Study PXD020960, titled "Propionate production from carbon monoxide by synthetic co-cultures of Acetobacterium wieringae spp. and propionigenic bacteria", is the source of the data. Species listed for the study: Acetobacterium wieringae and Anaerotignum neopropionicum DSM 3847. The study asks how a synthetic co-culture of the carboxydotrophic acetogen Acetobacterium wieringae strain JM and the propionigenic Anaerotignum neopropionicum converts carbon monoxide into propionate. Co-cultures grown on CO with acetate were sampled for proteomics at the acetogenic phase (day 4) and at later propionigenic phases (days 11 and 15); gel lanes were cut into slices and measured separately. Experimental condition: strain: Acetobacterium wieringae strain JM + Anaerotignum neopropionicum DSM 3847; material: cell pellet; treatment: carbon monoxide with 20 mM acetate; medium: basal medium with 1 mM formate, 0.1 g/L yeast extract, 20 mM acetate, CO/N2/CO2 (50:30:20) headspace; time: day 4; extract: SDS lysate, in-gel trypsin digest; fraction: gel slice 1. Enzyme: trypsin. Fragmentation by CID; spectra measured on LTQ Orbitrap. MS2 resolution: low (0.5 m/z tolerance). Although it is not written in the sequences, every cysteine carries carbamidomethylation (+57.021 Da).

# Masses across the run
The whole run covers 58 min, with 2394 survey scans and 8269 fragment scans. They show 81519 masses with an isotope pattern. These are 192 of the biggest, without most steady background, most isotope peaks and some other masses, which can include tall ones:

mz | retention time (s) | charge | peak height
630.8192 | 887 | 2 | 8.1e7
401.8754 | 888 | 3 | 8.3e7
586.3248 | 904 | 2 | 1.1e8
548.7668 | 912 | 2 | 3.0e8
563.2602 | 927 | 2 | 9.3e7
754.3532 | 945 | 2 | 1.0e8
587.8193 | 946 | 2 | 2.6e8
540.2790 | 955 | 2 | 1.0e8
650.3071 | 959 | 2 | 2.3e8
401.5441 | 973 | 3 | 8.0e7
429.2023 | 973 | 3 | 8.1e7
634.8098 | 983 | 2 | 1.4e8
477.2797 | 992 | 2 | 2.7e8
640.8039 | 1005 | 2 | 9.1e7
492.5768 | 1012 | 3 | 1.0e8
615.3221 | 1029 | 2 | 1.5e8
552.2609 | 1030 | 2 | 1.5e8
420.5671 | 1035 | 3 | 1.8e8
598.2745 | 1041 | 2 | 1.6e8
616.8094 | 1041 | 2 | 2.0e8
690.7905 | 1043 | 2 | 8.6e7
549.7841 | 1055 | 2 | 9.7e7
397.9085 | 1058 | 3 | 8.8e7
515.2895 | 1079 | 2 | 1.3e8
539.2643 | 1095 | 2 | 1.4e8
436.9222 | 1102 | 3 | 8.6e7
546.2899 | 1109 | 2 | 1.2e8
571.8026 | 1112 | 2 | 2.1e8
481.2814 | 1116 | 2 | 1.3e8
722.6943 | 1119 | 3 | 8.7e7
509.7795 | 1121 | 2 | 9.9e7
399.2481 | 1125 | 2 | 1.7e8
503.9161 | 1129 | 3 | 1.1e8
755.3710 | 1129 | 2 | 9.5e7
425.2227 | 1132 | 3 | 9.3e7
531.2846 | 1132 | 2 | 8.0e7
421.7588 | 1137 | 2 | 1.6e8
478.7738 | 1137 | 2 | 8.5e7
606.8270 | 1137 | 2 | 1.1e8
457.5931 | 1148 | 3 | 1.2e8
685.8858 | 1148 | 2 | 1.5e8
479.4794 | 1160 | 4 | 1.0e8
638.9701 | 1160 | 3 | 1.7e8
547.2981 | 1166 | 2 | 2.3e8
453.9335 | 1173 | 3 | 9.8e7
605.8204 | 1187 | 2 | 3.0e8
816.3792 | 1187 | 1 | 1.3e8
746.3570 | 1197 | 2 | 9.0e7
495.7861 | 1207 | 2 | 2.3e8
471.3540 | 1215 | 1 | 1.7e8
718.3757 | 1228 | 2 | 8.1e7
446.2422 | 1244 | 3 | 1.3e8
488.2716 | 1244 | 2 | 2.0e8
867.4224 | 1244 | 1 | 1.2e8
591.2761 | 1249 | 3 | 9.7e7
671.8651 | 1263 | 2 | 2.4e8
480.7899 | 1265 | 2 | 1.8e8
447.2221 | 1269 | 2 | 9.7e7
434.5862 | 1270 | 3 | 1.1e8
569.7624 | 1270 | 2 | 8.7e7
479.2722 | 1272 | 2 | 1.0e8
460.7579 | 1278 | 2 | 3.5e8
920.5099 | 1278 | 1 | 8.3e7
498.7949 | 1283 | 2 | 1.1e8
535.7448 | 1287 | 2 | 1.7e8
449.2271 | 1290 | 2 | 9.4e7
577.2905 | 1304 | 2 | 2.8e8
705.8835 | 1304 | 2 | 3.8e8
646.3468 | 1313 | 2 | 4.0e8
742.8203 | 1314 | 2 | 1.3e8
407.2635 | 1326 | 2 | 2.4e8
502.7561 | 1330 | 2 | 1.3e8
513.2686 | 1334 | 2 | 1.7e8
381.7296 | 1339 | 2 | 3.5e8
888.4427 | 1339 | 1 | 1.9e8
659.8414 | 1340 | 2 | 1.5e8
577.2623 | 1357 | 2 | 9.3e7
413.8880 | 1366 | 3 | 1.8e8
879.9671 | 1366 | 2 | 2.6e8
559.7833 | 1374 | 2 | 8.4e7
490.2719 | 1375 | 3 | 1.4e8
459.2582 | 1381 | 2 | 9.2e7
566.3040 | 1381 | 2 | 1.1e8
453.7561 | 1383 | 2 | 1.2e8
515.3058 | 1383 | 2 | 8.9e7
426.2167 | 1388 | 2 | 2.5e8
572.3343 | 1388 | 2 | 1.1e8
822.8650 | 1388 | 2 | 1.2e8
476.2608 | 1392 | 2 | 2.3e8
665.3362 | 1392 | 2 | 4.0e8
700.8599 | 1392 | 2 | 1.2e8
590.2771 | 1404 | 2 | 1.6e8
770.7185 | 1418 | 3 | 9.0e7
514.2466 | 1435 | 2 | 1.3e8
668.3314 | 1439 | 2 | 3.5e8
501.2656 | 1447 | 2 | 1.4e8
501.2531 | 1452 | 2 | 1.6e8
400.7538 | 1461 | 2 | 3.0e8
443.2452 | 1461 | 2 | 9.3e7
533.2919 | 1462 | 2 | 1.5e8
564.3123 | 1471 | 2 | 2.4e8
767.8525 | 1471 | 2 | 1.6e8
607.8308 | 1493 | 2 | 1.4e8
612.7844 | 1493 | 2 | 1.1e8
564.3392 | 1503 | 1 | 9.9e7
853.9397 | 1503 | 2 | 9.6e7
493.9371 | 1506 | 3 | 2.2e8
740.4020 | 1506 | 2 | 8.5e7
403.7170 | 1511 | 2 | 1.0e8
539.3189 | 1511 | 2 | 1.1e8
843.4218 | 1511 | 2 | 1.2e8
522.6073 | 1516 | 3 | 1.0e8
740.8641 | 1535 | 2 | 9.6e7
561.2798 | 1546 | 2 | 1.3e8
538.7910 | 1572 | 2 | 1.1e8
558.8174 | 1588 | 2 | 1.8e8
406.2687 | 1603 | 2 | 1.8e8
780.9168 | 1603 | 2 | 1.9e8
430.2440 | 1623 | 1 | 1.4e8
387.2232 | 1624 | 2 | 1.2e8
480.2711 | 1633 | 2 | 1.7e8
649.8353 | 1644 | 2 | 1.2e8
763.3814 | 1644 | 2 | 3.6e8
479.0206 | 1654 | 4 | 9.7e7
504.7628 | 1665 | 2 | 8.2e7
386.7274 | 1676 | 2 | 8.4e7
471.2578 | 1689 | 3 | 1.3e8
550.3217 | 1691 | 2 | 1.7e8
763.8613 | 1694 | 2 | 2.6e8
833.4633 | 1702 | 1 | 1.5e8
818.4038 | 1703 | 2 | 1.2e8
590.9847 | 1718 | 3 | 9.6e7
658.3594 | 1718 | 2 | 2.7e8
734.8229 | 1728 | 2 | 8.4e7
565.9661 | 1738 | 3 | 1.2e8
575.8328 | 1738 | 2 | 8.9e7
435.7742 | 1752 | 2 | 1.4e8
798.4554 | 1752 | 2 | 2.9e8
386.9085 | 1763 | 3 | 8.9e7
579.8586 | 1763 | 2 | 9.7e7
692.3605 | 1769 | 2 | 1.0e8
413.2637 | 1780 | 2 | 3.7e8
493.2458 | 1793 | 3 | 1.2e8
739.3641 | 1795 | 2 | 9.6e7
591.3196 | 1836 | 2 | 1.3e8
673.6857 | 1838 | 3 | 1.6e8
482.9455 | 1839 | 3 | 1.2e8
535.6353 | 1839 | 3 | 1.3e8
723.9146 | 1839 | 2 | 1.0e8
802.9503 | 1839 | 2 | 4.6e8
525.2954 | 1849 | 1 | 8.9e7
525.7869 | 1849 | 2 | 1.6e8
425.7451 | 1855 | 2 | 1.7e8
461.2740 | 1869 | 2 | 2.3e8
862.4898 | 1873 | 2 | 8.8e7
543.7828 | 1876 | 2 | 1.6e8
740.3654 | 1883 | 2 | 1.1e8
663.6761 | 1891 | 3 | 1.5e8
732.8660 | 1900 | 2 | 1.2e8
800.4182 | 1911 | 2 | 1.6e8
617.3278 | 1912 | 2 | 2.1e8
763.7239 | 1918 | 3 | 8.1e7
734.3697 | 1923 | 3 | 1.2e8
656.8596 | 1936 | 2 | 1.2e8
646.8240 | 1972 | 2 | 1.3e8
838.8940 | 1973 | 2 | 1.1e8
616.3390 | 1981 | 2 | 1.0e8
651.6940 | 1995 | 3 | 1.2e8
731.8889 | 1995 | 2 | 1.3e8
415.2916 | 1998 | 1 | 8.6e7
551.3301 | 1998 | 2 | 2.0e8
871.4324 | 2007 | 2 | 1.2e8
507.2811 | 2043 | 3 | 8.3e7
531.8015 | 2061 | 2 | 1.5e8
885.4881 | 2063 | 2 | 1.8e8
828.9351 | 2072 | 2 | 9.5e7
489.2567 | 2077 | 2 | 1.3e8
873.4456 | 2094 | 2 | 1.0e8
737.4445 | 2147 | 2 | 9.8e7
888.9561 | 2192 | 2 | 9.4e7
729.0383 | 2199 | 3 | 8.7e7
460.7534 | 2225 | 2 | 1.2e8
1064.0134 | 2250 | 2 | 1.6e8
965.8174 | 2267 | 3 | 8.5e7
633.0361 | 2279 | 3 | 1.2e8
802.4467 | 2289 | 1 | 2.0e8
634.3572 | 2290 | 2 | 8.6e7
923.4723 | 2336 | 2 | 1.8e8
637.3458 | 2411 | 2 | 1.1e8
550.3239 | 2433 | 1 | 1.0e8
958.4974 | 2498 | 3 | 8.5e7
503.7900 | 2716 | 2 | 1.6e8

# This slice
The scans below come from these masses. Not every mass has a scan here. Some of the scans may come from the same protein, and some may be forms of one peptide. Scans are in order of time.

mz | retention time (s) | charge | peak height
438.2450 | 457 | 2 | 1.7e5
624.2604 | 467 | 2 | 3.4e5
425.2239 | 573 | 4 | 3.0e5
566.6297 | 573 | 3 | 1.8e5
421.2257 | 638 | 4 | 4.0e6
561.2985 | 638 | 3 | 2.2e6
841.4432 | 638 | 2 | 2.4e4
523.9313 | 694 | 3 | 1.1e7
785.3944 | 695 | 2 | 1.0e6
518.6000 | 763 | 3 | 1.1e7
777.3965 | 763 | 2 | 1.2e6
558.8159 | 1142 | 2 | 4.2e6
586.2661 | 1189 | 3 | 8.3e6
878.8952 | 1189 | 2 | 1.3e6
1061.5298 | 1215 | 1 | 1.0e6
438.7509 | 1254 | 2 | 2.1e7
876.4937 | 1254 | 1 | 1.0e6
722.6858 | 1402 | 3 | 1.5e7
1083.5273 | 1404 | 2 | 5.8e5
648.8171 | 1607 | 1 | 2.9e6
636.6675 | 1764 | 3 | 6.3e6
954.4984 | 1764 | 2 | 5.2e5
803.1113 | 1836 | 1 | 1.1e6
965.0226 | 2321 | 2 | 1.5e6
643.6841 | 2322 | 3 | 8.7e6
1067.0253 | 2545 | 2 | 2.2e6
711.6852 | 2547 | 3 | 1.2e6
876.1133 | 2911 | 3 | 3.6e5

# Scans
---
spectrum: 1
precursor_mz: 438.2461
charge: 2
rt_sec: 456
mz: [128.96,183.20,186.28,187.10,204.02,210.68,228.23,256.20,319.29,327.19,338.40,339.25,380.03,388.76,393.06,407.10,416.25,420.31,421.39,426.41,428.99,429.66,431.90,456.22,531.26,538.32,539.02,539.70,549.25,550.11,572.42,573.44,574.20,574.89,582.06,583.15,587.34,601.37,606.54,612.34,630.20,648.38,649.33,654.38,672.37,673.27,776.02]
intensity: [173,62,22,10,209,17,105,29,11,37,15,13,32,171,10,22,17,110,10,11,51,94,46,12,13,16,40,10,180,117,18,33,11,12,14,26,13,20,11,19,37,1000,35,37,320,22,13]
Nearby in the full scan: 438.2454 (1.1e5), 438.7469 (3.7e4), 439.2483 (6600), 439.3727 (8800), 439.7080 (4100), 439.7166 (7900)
Best match: VKVETDGK
Reliability: 0.99
What each peak is:
* 648.38 = y6
* 672.37 = b6
* 204.02 = y2
* 549.25 = y5
* 128.96 = y1-H2O
* 388.76 = y7++
* 420.31 = y4
* 228.23 = b2
* 327.19 = b3
* 630.20 = y6-H2O
* 654.38 = b6-H2O
* 649.33 = y6 iso1
* 186.28 = y2-H2O
* 673.27 = b6 iso1
* 421.39 = y4 iso1

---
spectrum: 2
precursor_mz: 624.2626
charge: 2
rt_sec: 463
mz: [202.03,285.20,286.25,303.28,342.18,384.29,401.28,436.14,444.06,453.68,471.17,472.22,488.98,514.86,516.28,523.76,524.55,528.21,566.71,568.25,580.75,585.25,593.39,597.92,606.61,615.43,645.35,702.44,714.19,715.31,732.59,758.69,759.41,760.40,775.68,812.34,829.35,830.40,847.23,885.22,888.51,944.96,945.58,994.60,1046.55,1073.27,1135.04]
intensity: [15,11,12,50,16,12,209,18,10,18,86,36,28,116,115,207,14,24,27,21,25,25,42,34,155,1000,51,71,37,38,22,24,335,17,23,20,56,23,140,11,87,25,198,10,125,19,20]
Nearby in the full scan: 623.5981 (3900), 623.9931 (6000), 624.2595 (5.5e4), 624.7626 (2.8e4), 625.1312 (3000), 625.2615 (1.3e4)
Best match: SNTGEGGEDPER
Reliability: 0.99
What each peak is:
* 615.43 = prec-H2O++
* 759.41 = y7
* 401.28 = y3
* 523.76 = y10++
* 945.58 = y9
* 847.23 = b9
* 1046.55 = y10
* 514.86 = y10-H2O++
* 516.28 = y4
* 888.51 = y8
* 471.17 = b5-H2O
* 702.44 = y6
* 829.35 = b9-H2O
* 645.35 = y5
* 303.28 = b3
* 715.31 = b8-NH3
* 714.19 = b8-H2O
* 580.75 = y11++
* 585.25 = b7-H2O
* 528.21 = b6-H2O
* 732.59 = b8
* 760.40 = y7 iso1

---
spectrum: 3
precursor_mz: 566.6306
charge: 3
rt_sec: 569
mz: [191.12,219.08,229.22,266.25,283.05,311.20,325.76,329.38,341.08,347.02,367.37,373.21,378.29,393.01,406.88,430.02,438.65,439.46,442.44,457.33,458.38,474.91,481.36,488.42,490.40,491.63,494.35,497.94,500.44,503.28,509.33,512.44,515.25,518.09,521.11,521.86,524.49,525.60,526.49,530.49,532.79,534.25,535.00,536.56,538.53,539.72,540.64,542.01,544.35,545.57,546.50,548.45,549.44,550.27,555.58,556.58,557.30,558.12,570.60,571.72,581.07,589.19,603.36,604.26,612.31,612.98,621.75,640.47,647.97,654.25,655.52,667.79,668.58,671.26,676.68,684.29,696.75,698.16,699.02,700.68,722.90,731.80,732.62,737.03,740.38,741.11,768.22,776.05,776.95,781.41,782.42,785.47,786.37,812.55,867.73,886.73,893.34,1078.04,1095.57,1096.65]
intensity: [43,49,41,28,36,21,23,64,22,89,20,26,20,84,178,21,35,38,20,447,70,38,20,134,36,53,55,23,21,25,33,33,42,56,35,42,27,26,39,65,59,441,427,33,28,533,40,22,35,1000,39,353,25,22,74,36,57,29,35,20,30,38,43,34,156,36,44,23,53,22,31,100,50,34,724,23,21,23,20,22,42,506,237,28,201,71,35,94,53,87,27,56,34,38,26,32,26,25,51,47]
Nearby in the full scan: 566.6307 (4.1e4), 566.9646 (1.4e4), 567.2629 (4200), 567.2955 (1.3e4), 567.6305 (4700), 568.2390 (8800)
Best match: M[Oxidation]AQGAKPGEGGQLPGRK
Reliability: 0.99
What each peak is:
* 676.68 = y14++
* 457.33 = y4
* 548.45 = y11++
* 740.38 = y15++
* 406.88 = y8++
* 612.31 = y12++ or b13-H2O++
* 488.42 = y15-NH3+++ or y15-H2O+++
* 667.79 = y14-H2O++ or y14-NH3++
* 776.05 = y16++
* 347.02 = b3
* 458.38 = y4 iso1
* 1095.57 = y11
* 219.08 = b2
* 191.12 = a2
* 812.55 = y8

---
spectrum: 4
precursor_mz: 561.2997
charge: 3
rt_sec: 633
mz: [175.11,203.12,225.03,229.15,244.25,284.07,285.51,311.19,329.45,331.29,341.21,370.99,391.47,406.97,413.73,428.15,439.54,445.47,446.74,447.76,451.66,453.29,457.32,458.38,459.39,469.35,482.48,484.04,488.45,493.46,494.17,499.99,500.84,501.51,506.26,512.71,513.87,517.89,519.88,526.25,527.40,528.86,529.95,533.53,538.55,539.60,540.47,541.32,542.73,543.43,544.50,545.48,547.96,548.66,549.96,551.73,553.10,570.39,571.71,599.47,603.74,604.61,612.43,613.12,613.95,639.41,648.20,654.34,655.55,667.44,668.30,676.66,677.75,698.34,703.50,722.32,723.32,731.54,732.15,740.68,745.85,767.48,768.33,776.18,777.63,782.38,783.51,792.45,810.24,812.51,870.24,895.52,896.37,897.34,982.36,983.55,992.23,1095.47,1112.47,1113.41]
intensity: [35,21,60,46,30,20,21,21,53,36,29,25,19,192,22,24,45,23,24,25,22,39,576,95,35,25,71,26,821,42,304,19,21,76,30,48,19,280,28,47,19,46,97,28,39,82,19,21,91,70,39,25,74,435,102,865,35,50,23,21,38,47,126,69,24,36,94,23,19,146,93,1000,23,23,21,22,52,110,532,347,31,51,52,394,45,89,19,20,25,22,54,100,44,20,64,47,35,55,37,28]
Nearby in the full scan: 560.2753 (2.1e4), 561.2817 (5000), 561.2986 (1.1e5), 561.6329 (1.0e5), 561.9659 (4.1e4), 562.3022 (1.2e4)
Against scan 3, the neutral mass is about 15.99 Da lighter. Shared peaks include scan 3's y4, y8, y8++, y11++, y14++, y15++ and y16++. Shifted by that mass: that scan's b2 to 203.12, b3 to 331.29.
Best match: MAQGAKPGEGGQLPGRK
Reliability: 0.99
What each peak is:
* 676.66 = y14++
* 457.32 = y4
* 548.66 = y11++
* 776.18 = y16++
* 740.68 = y15++
* 494.17 = y15+++
* 517.89 = y16+++
* 406.97 = y8++
* 667.44 = y14-H2O++ or b7-NH3
* 612.43 = y12++
* 731.54 = y15-H2O++
* 458.38 = y4 iso1
* 648.20 = y13++
* 539.60 = y11-H2O++ or y11-NH3++
* 570.39 = y5
* 1112.47 = b12
* 331.29 = b3
* 175.11 = a2
* 1113.41 = b12 iso1
* 698.34 = y6
* 812.51 = y8
* 203.12 = b2

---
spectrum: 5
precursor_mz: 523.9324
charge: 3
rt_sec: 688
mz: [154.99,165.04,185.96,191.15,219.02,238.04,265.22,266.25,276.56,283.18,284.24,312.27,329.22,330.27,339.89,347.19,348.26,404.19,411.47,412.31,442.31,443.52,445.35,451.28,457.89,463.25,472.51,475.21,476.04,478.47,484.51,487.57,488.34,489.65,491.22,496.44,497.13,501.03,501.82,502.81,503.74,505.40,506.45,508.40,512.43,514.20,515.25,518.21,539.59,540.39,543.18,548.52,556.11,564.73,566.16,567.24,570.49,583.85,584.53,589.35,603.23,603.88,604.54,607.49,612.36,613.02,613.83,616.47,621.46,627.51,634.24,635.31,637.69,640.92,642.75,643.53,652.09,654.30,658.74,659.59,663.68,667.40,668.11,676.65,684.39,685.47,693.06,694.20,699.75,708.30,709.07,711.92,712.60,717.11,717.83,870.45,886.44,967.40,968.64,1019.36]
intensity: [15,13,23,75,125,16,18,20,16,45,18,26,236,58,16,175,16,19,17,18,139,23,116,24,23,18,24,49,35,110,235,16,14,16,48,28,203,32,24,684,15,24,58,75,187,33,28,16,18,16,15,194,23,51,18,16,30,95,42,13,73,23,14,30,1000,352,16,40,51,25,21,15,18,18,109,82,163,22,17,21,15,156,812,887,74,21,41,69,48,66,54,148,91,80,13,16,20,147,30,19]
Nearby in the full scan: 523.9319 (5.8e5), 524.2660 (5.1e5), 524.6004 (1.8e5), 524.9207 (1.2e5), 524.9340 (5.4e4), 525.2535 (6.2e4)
Relative to scan 3, the neutral mass is about 128.09 Da lighter. Shared peaks include scan 3's b2 and b3. Shifted by that mass, divided by the ion's charge: that scan's y4 to 329.22 (y3 here), y8 to 684.39 (y7 here), y11 to 967.40 (y10 here), y11++ to 484.51 (y10++ here), y14++ to 612.36 (y13++ here).
Best match: M[Oxidation]AQGAKPGEGGQLPGR
Reliability: 0.99
What each peak is:
* 612.36 = y13++
* 676.65 = y14++
* 329.22 = y3
* 484.51 = y10++
* 548.52 = y11++
* 347.19 = b3
* 667.40 = y7-NH3 or y14-H2O++
* 711.92 = y15++
* 967.40 = y10
* 442.31 = y4
* 219.02 = b2
* 583.85 = y12++
* 191.15 = a2
* 684.39 = y7
* 603.23 = b6
* 621.46 = b13++
* 475.21 = b5
* 570.49 = y5
* 627.51 = y6
* 685.47 = y7 iso1
* 886.44 = b9

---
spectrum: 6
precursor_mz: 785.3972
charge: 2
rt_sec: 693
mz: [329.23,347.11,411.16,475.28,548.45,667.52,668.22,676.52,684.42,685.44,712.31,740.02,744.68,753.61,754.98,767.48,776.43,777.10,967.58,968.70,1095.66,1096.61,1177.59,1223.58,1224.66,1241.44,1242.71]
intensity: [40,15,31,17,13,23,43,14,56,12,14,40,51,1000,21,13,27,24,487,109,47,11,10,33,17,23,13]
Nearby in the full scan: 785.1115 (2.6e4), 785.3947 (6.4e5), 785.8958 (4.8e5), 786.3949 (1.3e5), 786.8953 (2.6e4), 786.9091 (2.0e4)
Best match: M[Oxidation]AQGAKPGEGGQLPGR
Reliability: 0.90
What each peak is:
* 967.58 = y10
* 968.70 = y10 iso1
* 684.42 = y7
* 1095.66 = y11
* 776.43 = prec-H2O++
* 1241.44 = b13
* 685.44 = y7 iso1
* 1096.61 = y11 iso1

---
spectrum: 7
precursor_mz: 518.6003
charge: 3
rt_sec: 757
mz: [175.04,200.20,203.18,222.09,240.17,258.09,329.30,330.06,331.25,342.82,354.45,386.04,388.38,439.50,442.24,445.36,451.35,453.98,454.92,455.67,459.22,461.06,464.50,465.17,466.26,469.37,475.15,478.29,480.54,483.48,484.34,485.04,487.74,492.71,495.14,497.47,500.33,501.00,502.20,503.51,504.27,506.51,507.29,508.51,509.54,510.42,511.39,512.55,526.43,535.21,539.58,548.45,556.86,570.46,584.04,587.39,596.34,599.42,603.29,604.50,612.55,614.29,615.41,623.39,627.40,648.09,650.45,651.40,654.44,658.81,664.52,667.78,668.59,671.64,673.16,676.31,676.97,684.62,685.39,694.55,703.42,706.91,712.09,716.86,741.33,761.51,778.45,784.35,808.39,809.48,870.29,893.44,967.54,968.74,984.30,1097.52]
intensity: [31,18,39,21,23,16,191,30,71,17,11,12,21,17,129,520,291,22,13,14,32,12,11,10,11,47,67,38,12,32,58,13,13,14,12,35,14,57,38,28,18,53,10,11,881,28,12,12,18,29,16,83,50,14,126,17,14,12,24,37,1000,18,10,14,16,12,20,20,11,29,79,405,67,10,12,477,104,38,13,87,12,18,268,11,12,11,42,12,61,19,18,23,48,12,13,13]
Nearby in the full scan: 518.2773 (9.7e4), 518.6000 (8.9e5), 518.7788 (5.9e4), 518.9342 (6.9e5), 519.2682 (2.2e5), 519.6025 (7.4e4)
Compared with scan 5, this peptide measures about 16.00 Da lighter. The peaks in common include that scan's y3, y4, y10, y12++, y13++, y14++ and y15++. Moved by the same mass: that scan's b2 to 203.18, b3 to 331.25, b5 to 459.22.
Best match: MAQGAKPGEGGQLPGR
Reliability: 0.99
What each peak is:
* 612.55 = y13++
* 676.31 = y14++
* 451.35 = y14+++
* 712.09 = y15++
* 329.30 = y3
* 442.24 = y4
* 584.04 = y12++
* 331.25 = b3
* 556.86 = b12++
* 967.54 = y10
* 203.18 = b2
* 459.22 = b5
* 388.38 = b4

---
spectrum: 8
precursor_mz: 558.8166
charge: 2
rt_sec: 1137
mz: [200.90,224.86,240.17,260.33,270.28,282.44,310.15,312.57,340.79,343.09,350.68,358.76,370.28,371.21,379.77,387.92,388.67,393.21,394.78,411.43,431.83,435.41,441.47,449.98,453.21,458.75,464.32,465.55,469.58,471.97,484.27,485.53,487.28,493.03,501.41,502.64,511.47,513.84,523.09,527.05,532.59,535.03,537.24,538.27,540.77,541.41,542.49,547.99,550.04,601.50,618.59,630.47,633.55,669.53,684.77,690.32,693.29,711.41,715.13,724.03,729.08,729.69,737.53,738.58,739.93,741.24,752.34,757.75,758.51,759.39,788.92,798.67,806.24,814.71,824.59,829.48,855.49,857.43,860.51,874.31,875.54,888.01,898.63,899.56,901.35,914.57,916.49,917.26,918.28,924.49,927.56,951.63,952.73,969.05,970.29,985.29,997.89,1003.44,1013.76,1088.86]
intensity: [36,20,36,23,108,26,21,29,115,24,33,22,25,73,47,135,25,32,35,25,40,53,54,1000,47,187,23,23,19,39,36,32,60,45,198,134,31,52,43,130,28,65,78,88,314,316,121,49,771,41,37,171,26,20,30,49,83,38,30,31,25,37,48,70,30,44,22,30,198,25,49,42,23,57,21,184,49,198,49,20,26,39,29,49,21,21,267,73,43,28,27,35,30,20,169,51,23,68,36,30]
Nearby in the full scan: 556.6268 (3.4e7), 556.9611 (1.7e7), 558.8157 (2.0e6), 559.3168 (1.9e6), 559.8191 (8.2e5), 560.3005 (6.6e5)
Best match: LSSAQEIQIK
Reliability: 0.99
What each peak is:
* 449.98 = y8-H2O++
* 550.04 = prec-H2O++
* 916.49 = y8
* 758.51 = y6
* 501.41 = y4
* 857.43 = b8
* 458.75 = y8++
* 829.48 = y7
* 630.47 = y5
* 970.29 = b9
* 270.28 = b3-H2O
* 1003.44 = y9
* 487.28 = b5
* 711.41 = b7-H2O
* 484.27 = y4-NH3
* 370.28 = y3-H2O
* 759.39 = y6 iso1

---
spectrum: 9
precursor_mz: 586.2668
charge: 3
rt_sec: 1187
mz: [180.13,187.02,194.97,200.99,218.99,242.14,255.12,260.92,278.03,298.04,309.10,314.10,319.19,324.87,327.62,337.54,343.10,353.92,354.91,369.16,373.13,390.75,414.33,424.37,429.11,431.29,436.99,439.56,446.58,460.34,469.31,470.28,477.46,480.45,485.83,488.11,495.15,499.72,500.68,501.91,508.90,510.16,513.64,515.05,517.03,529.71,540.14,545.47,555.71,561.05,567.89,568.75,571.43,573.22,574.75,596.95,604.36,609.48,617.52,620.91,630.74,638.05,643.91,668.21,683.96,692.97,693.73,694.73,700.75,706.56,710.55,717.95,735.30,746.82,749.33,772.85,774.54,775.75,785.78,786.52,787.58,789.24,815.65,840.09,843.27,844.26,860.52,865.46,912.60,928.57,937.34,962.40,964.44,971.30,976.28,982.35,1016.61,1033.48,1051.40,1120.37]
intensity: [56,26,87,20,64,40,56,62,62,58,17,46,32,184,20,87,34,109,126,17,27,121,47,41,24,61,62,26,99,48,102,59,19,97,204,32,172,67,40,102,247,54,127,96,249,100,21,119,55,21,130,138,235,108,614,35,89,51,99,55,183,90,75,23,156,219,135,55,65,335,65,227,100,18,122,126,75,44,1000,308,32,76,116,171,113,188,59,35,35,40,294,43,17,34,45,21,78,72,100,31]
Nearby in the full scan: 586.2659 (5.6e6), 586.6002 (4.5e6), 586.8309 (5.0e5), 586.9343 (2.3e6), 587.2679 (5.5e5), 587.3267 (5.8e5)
Best match: ADGEYHTYNPEAVYK
Reliability: 0.99
What each peak is:
* 785.78 = y13++
* 574.75 = b10++
* 706.56 = y6
* 937.34 = b8
* 692.97 = y11++
* 683.96 = y11-H2O++
* 843.27 = y14++
* 353.92 = y6++
* 469.31 = b8++
* 1051.40 = b9
* 480.45 = y4
* 373.13 = b4
* 187.02 = b2

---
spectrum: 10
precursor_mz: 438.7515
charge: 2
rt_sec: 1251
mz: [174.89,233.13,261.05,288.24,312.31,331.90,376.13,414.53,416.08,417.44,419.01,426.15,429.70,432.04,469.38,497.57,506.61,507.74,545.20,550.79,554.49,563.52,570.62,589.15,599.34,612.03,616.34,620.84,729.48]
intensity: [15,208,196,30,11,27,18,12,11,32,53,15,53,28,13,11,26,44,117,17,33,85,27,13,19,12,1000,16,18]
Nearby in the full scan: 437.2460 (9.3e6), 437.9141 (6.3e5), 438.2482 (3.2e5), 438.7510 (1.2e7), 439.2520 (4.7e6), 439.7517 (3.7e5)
Best match: FIAQELR
Reliability: 0.99
What each peak is:
* 616.34 = y5
* 233.13 = a2
* 261.05 = b2
* 545.20 = y4
* 429.70 = prec-H2O++
* 288.24 = y2
* 432.04 = a4
* 331.90 = b3

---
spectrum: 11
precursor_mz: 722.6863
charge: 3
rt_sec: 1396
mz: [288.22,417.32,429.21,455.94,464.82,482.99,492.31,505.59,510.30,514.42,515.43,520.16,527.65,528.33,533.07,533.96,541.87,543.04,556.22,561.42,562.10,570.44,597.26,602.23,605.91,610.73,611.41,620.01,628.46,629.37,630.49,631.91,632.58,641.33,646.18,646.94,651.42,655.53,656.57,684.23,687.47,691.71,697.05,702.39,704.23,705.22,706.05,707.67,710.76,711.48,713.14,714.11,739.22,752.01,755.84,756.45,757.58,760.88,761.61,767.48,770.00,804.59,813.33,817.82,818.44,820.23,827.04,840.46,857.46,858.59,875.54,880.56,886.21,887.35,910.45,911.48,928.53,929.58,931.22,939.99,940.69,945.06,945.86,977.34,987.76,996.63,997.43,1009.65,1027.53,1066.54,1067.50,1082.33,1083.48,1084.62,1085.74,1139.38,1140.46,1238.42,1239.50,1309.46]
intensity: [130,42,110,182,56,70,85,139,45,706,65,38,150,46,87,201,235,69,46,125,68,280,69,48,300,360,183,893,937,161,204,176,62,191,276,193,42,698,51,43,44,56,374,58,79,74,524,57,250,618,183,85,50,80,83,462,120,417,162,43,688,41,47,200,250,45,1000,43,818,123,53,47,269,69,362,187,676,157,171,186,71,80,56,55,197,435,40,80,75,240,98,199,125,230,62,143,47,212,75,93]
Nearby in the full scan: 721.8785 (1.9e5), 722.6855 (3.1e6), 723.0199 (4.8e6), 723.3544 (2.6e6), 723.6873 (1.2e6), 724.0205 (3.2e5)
Best match: VCHLDTCPVGVATQNPELR
Reliability: 0.99
What each peak is:
* 827.04 = b15++
* 628.46 = y5
* 620.01 = b11++
* 857.46 = y7
* 514.42 = y4 or y9++
* 655.53 = b12++
* 770.00 = b14++
* 928.53 = y8
* 706.05 = b13++
* 756.45 = y6
* 996.63 = b18++
* 760.88 = b14-H2O++
* 697.05 = b13-H2O++
* 570.44 = b10++
* 541.87 = b9++
* 1084.62 = y10
* 533.96 = y10-H2O++
* 987.76 = b18-H2O++
* 641.33 = y12++
* 939.99 = b17++
* 631.91 = y12-H2O++
* 931.22 = b17-H2O++
* 629.37 = y5 iso1
* 929.58 = y8 iso1
* 288.22 = y2
* 561.42 = b10-H2O++
* 858.59 = y7 iso1
* 757.58 = y6 iso1
* 492.31 = b4-H2O or b8++
* 945.06 = y17-H2O++
* 1027.53 = y9
* 1085.74 = y10 iso1
* 464.82 = y8++
* 875.54 = b16++
* 510.30 = b4
* 840.46 = y7-NH3
* 417.32 = y3

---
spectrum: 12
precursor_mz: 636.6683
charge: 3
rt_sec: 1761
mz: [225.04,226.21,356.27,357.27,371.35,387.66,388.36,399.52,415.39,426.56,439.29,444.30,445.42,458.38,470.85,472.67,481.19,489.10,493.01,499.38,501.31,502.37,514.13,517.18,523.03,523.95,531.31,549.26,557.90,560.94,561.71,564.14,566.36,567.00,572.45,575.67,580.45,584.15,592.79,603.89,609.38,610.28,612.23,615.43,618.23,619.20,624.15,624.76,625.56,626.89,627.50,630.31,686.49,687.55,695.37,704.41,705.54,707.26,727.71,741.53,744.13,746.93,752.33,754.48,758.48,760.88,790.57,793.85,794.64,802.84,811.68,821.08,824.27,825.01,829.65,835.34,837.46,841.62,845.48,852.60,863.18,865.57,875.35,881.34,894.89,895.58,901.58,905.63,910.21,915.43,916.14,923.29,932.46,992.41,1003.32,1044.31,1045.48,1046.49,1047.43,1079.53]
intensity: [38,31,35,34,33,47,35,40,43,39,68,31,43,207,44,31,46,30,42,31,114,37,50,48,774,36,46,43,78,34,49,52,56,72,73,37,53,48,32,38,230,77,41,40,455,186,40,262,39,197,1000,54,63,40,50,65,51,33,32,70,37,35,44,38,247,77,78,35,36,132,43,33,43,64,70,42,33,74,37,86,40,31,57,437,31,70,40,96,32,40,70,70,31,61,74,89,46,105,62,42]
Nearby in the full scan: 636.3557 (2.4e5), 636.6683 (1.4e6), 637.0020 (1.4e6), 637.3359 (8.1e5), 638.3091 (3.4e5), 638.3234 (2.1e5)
Against scan 8, this peptide measures about 791.36 Da heavier. Shared peaks include that scan's y4, y5 and y6.
Best match: FGVTSHYLSSAQEIQIK
Reliability: 0.99
What each peak is:
* 881.34 = b16++ or y16++
* 758.48 = y6
* 802.84 = y14++
* 501.31 = y4
* 905.63 = b8
* 852.60 = y15++
* 992.41 = b9
* 630.31 = y5
* 1079.53 = b10

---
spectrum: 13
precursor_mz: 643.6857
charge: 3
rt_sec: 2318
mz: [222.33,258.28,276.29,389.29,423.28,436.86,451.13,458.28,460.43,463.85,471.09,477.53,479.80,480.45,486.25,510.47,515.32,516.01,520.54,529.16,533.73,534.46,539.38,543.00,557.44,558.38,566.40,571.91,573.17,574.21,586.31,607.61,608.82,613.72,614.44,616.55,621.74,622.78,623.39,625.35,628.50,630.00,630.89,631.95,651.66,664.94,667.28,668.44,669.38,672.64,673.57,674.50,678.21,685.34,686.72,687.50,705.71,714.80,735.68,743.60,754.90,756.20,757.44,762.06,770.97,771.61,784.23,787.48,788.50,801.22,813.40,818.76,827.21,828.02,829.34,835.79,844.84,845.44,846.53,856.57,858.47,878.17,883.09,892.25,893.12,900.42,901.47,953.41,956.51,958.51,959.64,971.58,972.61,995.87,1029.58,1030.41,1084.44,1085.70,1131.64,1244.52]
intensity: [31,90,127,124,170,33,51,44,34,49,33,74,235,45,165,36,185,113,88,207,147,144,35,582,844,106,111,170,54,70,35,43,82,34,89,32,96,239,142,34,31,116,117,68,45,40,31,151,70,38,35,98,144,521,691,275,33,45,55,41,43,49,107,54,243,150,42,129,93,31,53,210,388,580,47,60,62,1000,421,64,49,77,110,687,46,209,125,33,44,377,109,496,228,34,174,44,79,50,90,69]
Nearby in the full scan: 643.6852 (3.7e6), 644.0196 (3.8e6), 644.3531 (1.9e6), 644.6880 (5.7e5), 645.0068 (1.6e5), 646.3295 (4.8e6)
Best match: SKDLTELLALCQPALEK
Reliability: 0.99
What each peak is:
* 845.44 = y7
* 557.44 = y5
* 686.72 = b12++
* 892.25 = b16++
* 543.00 = b10++
* 685.34 = y6
* 971.58 = b9
* 846.53 = y7 iso1
* 827.21 = b15++
* 958.51 = y8
* 770.97 = b14++
* 622.78 = b11++
* 479.80 = y8++
* 972.61 = b9 iso1
* 900.42 = b8
* 515.32 = y9++
* 1029.58 = y9
* 423.28 = y7++
* 571.91 = y10++
* 486.25 = b9++
* 668.44 = y6-NH3
* 787.48 = b7
* 276.29 = y2
* 901.47 = b8 iso1
* 389.29 = y3
* 883.09 = b16-H2O++
* 959.64 = y8 iso1
* 558.38 = y5 iso1
* 674.50 = b6
* 669.38 = y6-NH3 iso1
* 1030.41 = y9 iso1
* 743.60 = y13++
* 539.38 = y5-H2O
* 460.43 = y4
* 628.50 = y11++

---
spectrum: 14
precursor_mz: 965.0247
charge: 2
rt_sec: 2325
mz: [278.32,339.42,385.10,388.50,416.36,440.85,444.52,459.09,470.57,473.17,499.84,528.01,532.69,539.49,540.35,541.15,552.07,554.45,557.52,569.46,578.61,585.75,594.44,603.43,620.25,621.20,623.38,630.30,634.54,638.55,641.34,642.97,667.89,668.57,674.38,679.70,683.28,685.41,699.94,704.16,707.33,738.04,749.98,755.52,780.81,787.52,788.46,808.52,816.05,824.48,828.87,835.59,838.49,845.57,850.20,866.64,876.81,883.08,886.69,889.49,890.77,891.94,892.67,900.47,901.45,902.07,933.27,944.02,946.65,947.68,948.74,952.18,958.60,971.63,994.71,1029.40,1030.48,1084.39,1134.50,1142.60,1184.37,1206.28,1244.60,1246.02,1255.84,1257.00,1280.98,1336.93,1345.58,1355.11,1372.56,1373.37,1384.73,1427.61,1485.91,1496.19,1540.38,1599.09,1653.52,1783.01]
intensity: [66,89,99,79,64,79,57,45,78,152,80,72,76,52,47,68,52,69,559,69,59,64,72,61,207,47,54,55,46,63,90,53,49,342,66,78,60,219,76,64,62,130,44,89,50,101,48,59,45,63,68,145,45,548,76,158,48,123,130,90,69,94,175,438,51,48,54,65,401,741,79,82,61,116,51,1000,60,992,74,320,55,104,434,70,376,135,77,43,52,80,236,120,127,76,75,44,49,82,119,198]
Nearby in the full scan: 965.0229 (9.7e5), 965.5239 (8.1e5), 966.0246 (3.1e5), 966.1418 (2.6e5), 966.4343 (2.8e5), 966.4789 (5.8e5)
Same neutral mass as scan 13, in a different charge state and at about the same time. Shared peaks include scan 13's b8, b9, b16++, y5, y6, y7, y8 and y9.
Best match: SKDLTELLALCQPALEK
Reliability: 0.99
What each peak is:
* 1029.40 = y9
* 1084.39 = b10
* 557.52 = y5
* 845.57 = y7
* 900.47 = b8
* 1244.60 = b11
* 1255.84 = y11
* 1142.60 = y10
* 1372.56 = b12
* 685.41 = y6
* 1783.01 = b16
* 1257.00 = y11 iso1
* 1384.73 = y12
* 1373.37 = b12 iso1
* 971.63 = b9
* 787.52 = b7
* 891.94 = b16++
* 1599.09 = y14
* 1485.91 = y13
* 674.38 = b6
* 416.36 = a4
* 958.60 = y8
* 1030.48 = y9 iso1
* 901.45 = b8 iso1
* 788.46 = b7 iso1

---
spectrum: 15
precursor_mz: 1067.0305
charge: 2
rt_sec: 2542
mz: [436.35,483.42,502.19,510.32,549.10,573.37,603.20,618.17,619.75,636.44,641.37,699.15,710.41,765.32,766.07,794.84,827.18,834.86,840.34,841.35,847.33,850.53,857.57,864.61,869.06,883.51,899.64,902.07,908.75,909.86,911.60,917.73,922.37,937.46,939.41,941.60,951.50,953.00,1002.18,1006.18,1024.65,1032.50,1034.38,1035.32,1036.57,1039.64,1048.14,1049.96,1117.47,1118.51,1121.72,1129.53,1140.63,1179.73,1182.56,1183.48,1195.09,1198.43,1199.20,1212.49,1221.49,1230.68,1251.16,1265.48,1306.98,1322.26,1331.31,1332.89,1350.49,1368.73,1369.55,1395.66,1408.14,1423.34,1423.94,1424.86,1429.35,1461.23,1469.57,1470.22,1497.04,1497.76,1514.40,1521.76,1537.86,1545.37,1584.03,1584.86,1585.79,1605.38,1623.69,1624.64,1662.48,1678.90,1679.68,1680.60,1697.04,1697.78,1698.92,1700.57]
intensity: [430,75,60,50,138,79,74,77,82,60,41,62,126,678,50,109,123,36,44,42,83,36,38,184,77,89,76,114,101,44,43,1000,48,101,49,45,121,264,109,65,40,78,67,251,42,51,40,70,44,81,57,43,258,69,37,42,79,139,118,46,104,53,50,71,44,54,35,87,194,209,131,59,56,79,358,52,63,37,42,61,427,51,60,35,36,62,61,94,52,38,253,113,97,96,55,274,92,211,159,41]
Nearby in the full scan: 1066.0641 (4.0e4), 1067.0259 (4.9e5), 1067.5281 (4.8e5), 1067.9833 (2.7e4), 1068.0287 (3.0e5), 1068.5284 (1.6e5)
Best match: DLAPISIDEVESVESICTR
Reliability: 0.99
What each peak is:
* 917.73 = y16++
* 765.32 = y6
* 436.35 = y3
* 1423.94 = y12
* 953.00 = y17++
* 1623.69 = y14
* 1697.78 = b16
* 1368.73 = b13
* 864.61 = y7
* 1698.92 = b16 iso1
* 549.10 = y4
* 1369.55 = b13 iso1
* 710.41 = b7
* 951.50 = y8
* 1624.64 = y14 iso1
* 1584.86 = b15
* 847.33 = y7-NH3
* 869.06 = y15++
* 1179.73 = y10
* 636.44 = y5
* 1424.86 = y12 iso1
* 1585.79 = b15 iso1
* 1497.76 = b14
* 510.32 = b5
* 1182.56 = b11

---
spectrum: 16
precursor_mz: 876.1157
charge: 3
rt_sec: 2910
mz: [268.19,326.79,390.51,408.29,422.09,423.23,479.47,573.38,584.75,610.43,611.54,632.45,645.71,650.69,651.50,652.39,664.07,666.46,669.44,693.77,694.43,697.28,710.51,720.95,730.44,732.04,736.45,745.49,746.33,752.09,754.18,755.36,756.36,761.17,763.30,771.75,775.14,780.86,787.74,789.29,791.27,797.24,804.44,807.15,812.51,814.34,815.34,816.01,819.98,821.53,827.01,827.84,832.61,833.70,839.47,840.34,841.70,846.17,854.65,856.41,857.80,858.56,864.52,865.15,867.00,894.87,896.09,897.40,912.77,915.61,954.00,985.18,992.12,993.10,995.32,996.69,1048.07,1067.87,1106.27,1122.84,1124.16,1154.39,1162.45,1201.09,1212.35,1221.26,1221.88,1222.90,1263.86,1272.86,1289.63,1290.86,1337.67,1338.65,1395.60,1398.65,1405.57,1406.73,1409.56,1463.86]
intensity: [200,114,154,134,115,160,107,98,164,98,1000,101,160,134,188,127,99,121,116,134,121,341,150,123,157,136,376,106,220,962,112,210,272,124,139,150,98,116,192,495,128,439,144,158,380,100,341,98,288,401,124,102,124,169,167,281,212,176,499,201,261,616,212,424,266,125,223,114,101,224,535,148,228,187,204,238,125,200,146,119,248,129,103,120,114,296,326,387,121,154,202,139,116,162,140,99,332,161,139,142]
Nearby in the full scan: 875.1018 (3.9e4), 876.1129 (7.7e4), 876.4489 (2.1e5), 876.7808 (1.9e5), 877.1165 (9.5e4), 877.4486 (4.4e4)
Best match: none found

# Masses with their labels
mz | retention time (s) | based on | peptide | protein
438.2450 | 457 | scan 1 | VKVETDGK | gltB
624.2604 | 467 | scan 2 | SNTGEGGEDPER | gltB
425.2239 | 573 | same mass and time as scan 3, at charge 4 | M[Oxidation]AQGAKPGEGGQLPGRK | gltB
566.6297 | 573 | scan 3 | M[Oxidation]AQGAKPGEGGQLPGRK | gltB
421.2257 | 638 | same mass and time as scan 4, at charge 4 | MAQGAKPGEGGQLPGRK | gltB
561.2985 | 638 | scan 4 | MAQGAKPGEGGQLPGRK | gltB
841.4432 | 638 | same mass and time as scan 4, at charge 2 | MAQGAKPGEGGQLPGRK | gltB
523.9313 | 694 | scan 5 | M[Oxidation]AQGAKPGEGGQLPGR | gltB
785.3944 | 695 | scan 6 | M[Oxidation]AQGAKPGEGGQLPGR | gltB
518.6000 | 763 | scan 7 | MAQGAKPGEGGQLPGR | gltB
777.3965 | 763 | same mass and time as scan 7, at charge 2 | MAQGAKPGEGGQLPGR | gltB
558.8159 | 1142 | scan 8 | LSSAQEIQIK | gltB
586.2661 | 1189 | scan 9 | ADGEYHTYNPEAVYK | gltB
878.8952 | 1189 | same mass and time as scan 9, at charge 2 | ADGEYHTYNPEAVYK | gltB
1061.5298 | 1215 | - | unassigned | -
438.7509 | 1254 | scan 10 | FIAQELR | gltB
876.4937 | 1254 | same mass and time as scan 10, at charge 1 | FIAQELR | gltB
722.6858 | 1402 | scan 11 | VCHLDTCPVGVATQNPELR | gltB
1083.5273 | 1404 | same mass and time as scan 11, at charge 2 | VCHLDTCPVGVATQNPELR | gltB
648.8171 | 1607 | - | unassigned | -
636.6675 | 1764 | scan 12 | FGVTSHYLSSAQEIQIK | gltB
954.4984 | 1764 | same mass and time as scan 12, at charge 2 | FGVTSHYLSSAQEIQIK | gltB
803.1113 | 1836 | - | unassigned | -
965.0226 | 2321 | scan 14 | SKDLTELLALCQPALEK | gltB
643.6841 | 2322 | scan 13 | SKDLTELLALCQPALEK | gltB
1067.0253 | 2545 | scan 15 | DLAPISIDEVESVESICTR | gltB
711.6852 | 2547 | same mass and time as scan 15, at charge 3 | DLAPISIDEVESVESICTR | gltB
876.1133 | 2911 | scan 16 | unassigned | -

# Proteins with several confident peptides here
- Scans 1, 2, 3, 4, 5, 6, 7, 8, 9, 10, 11, 12, 13, 14 and 15: 11 peptides of Glutamate synthase large subunit (gltB, A0A5D0WR39). These scans cover residues 808-822, 860-878, 908-919, 941-974, 1091-1098, 1133-1151, 1167-1173 and 1238-1254 of its 1529 residues.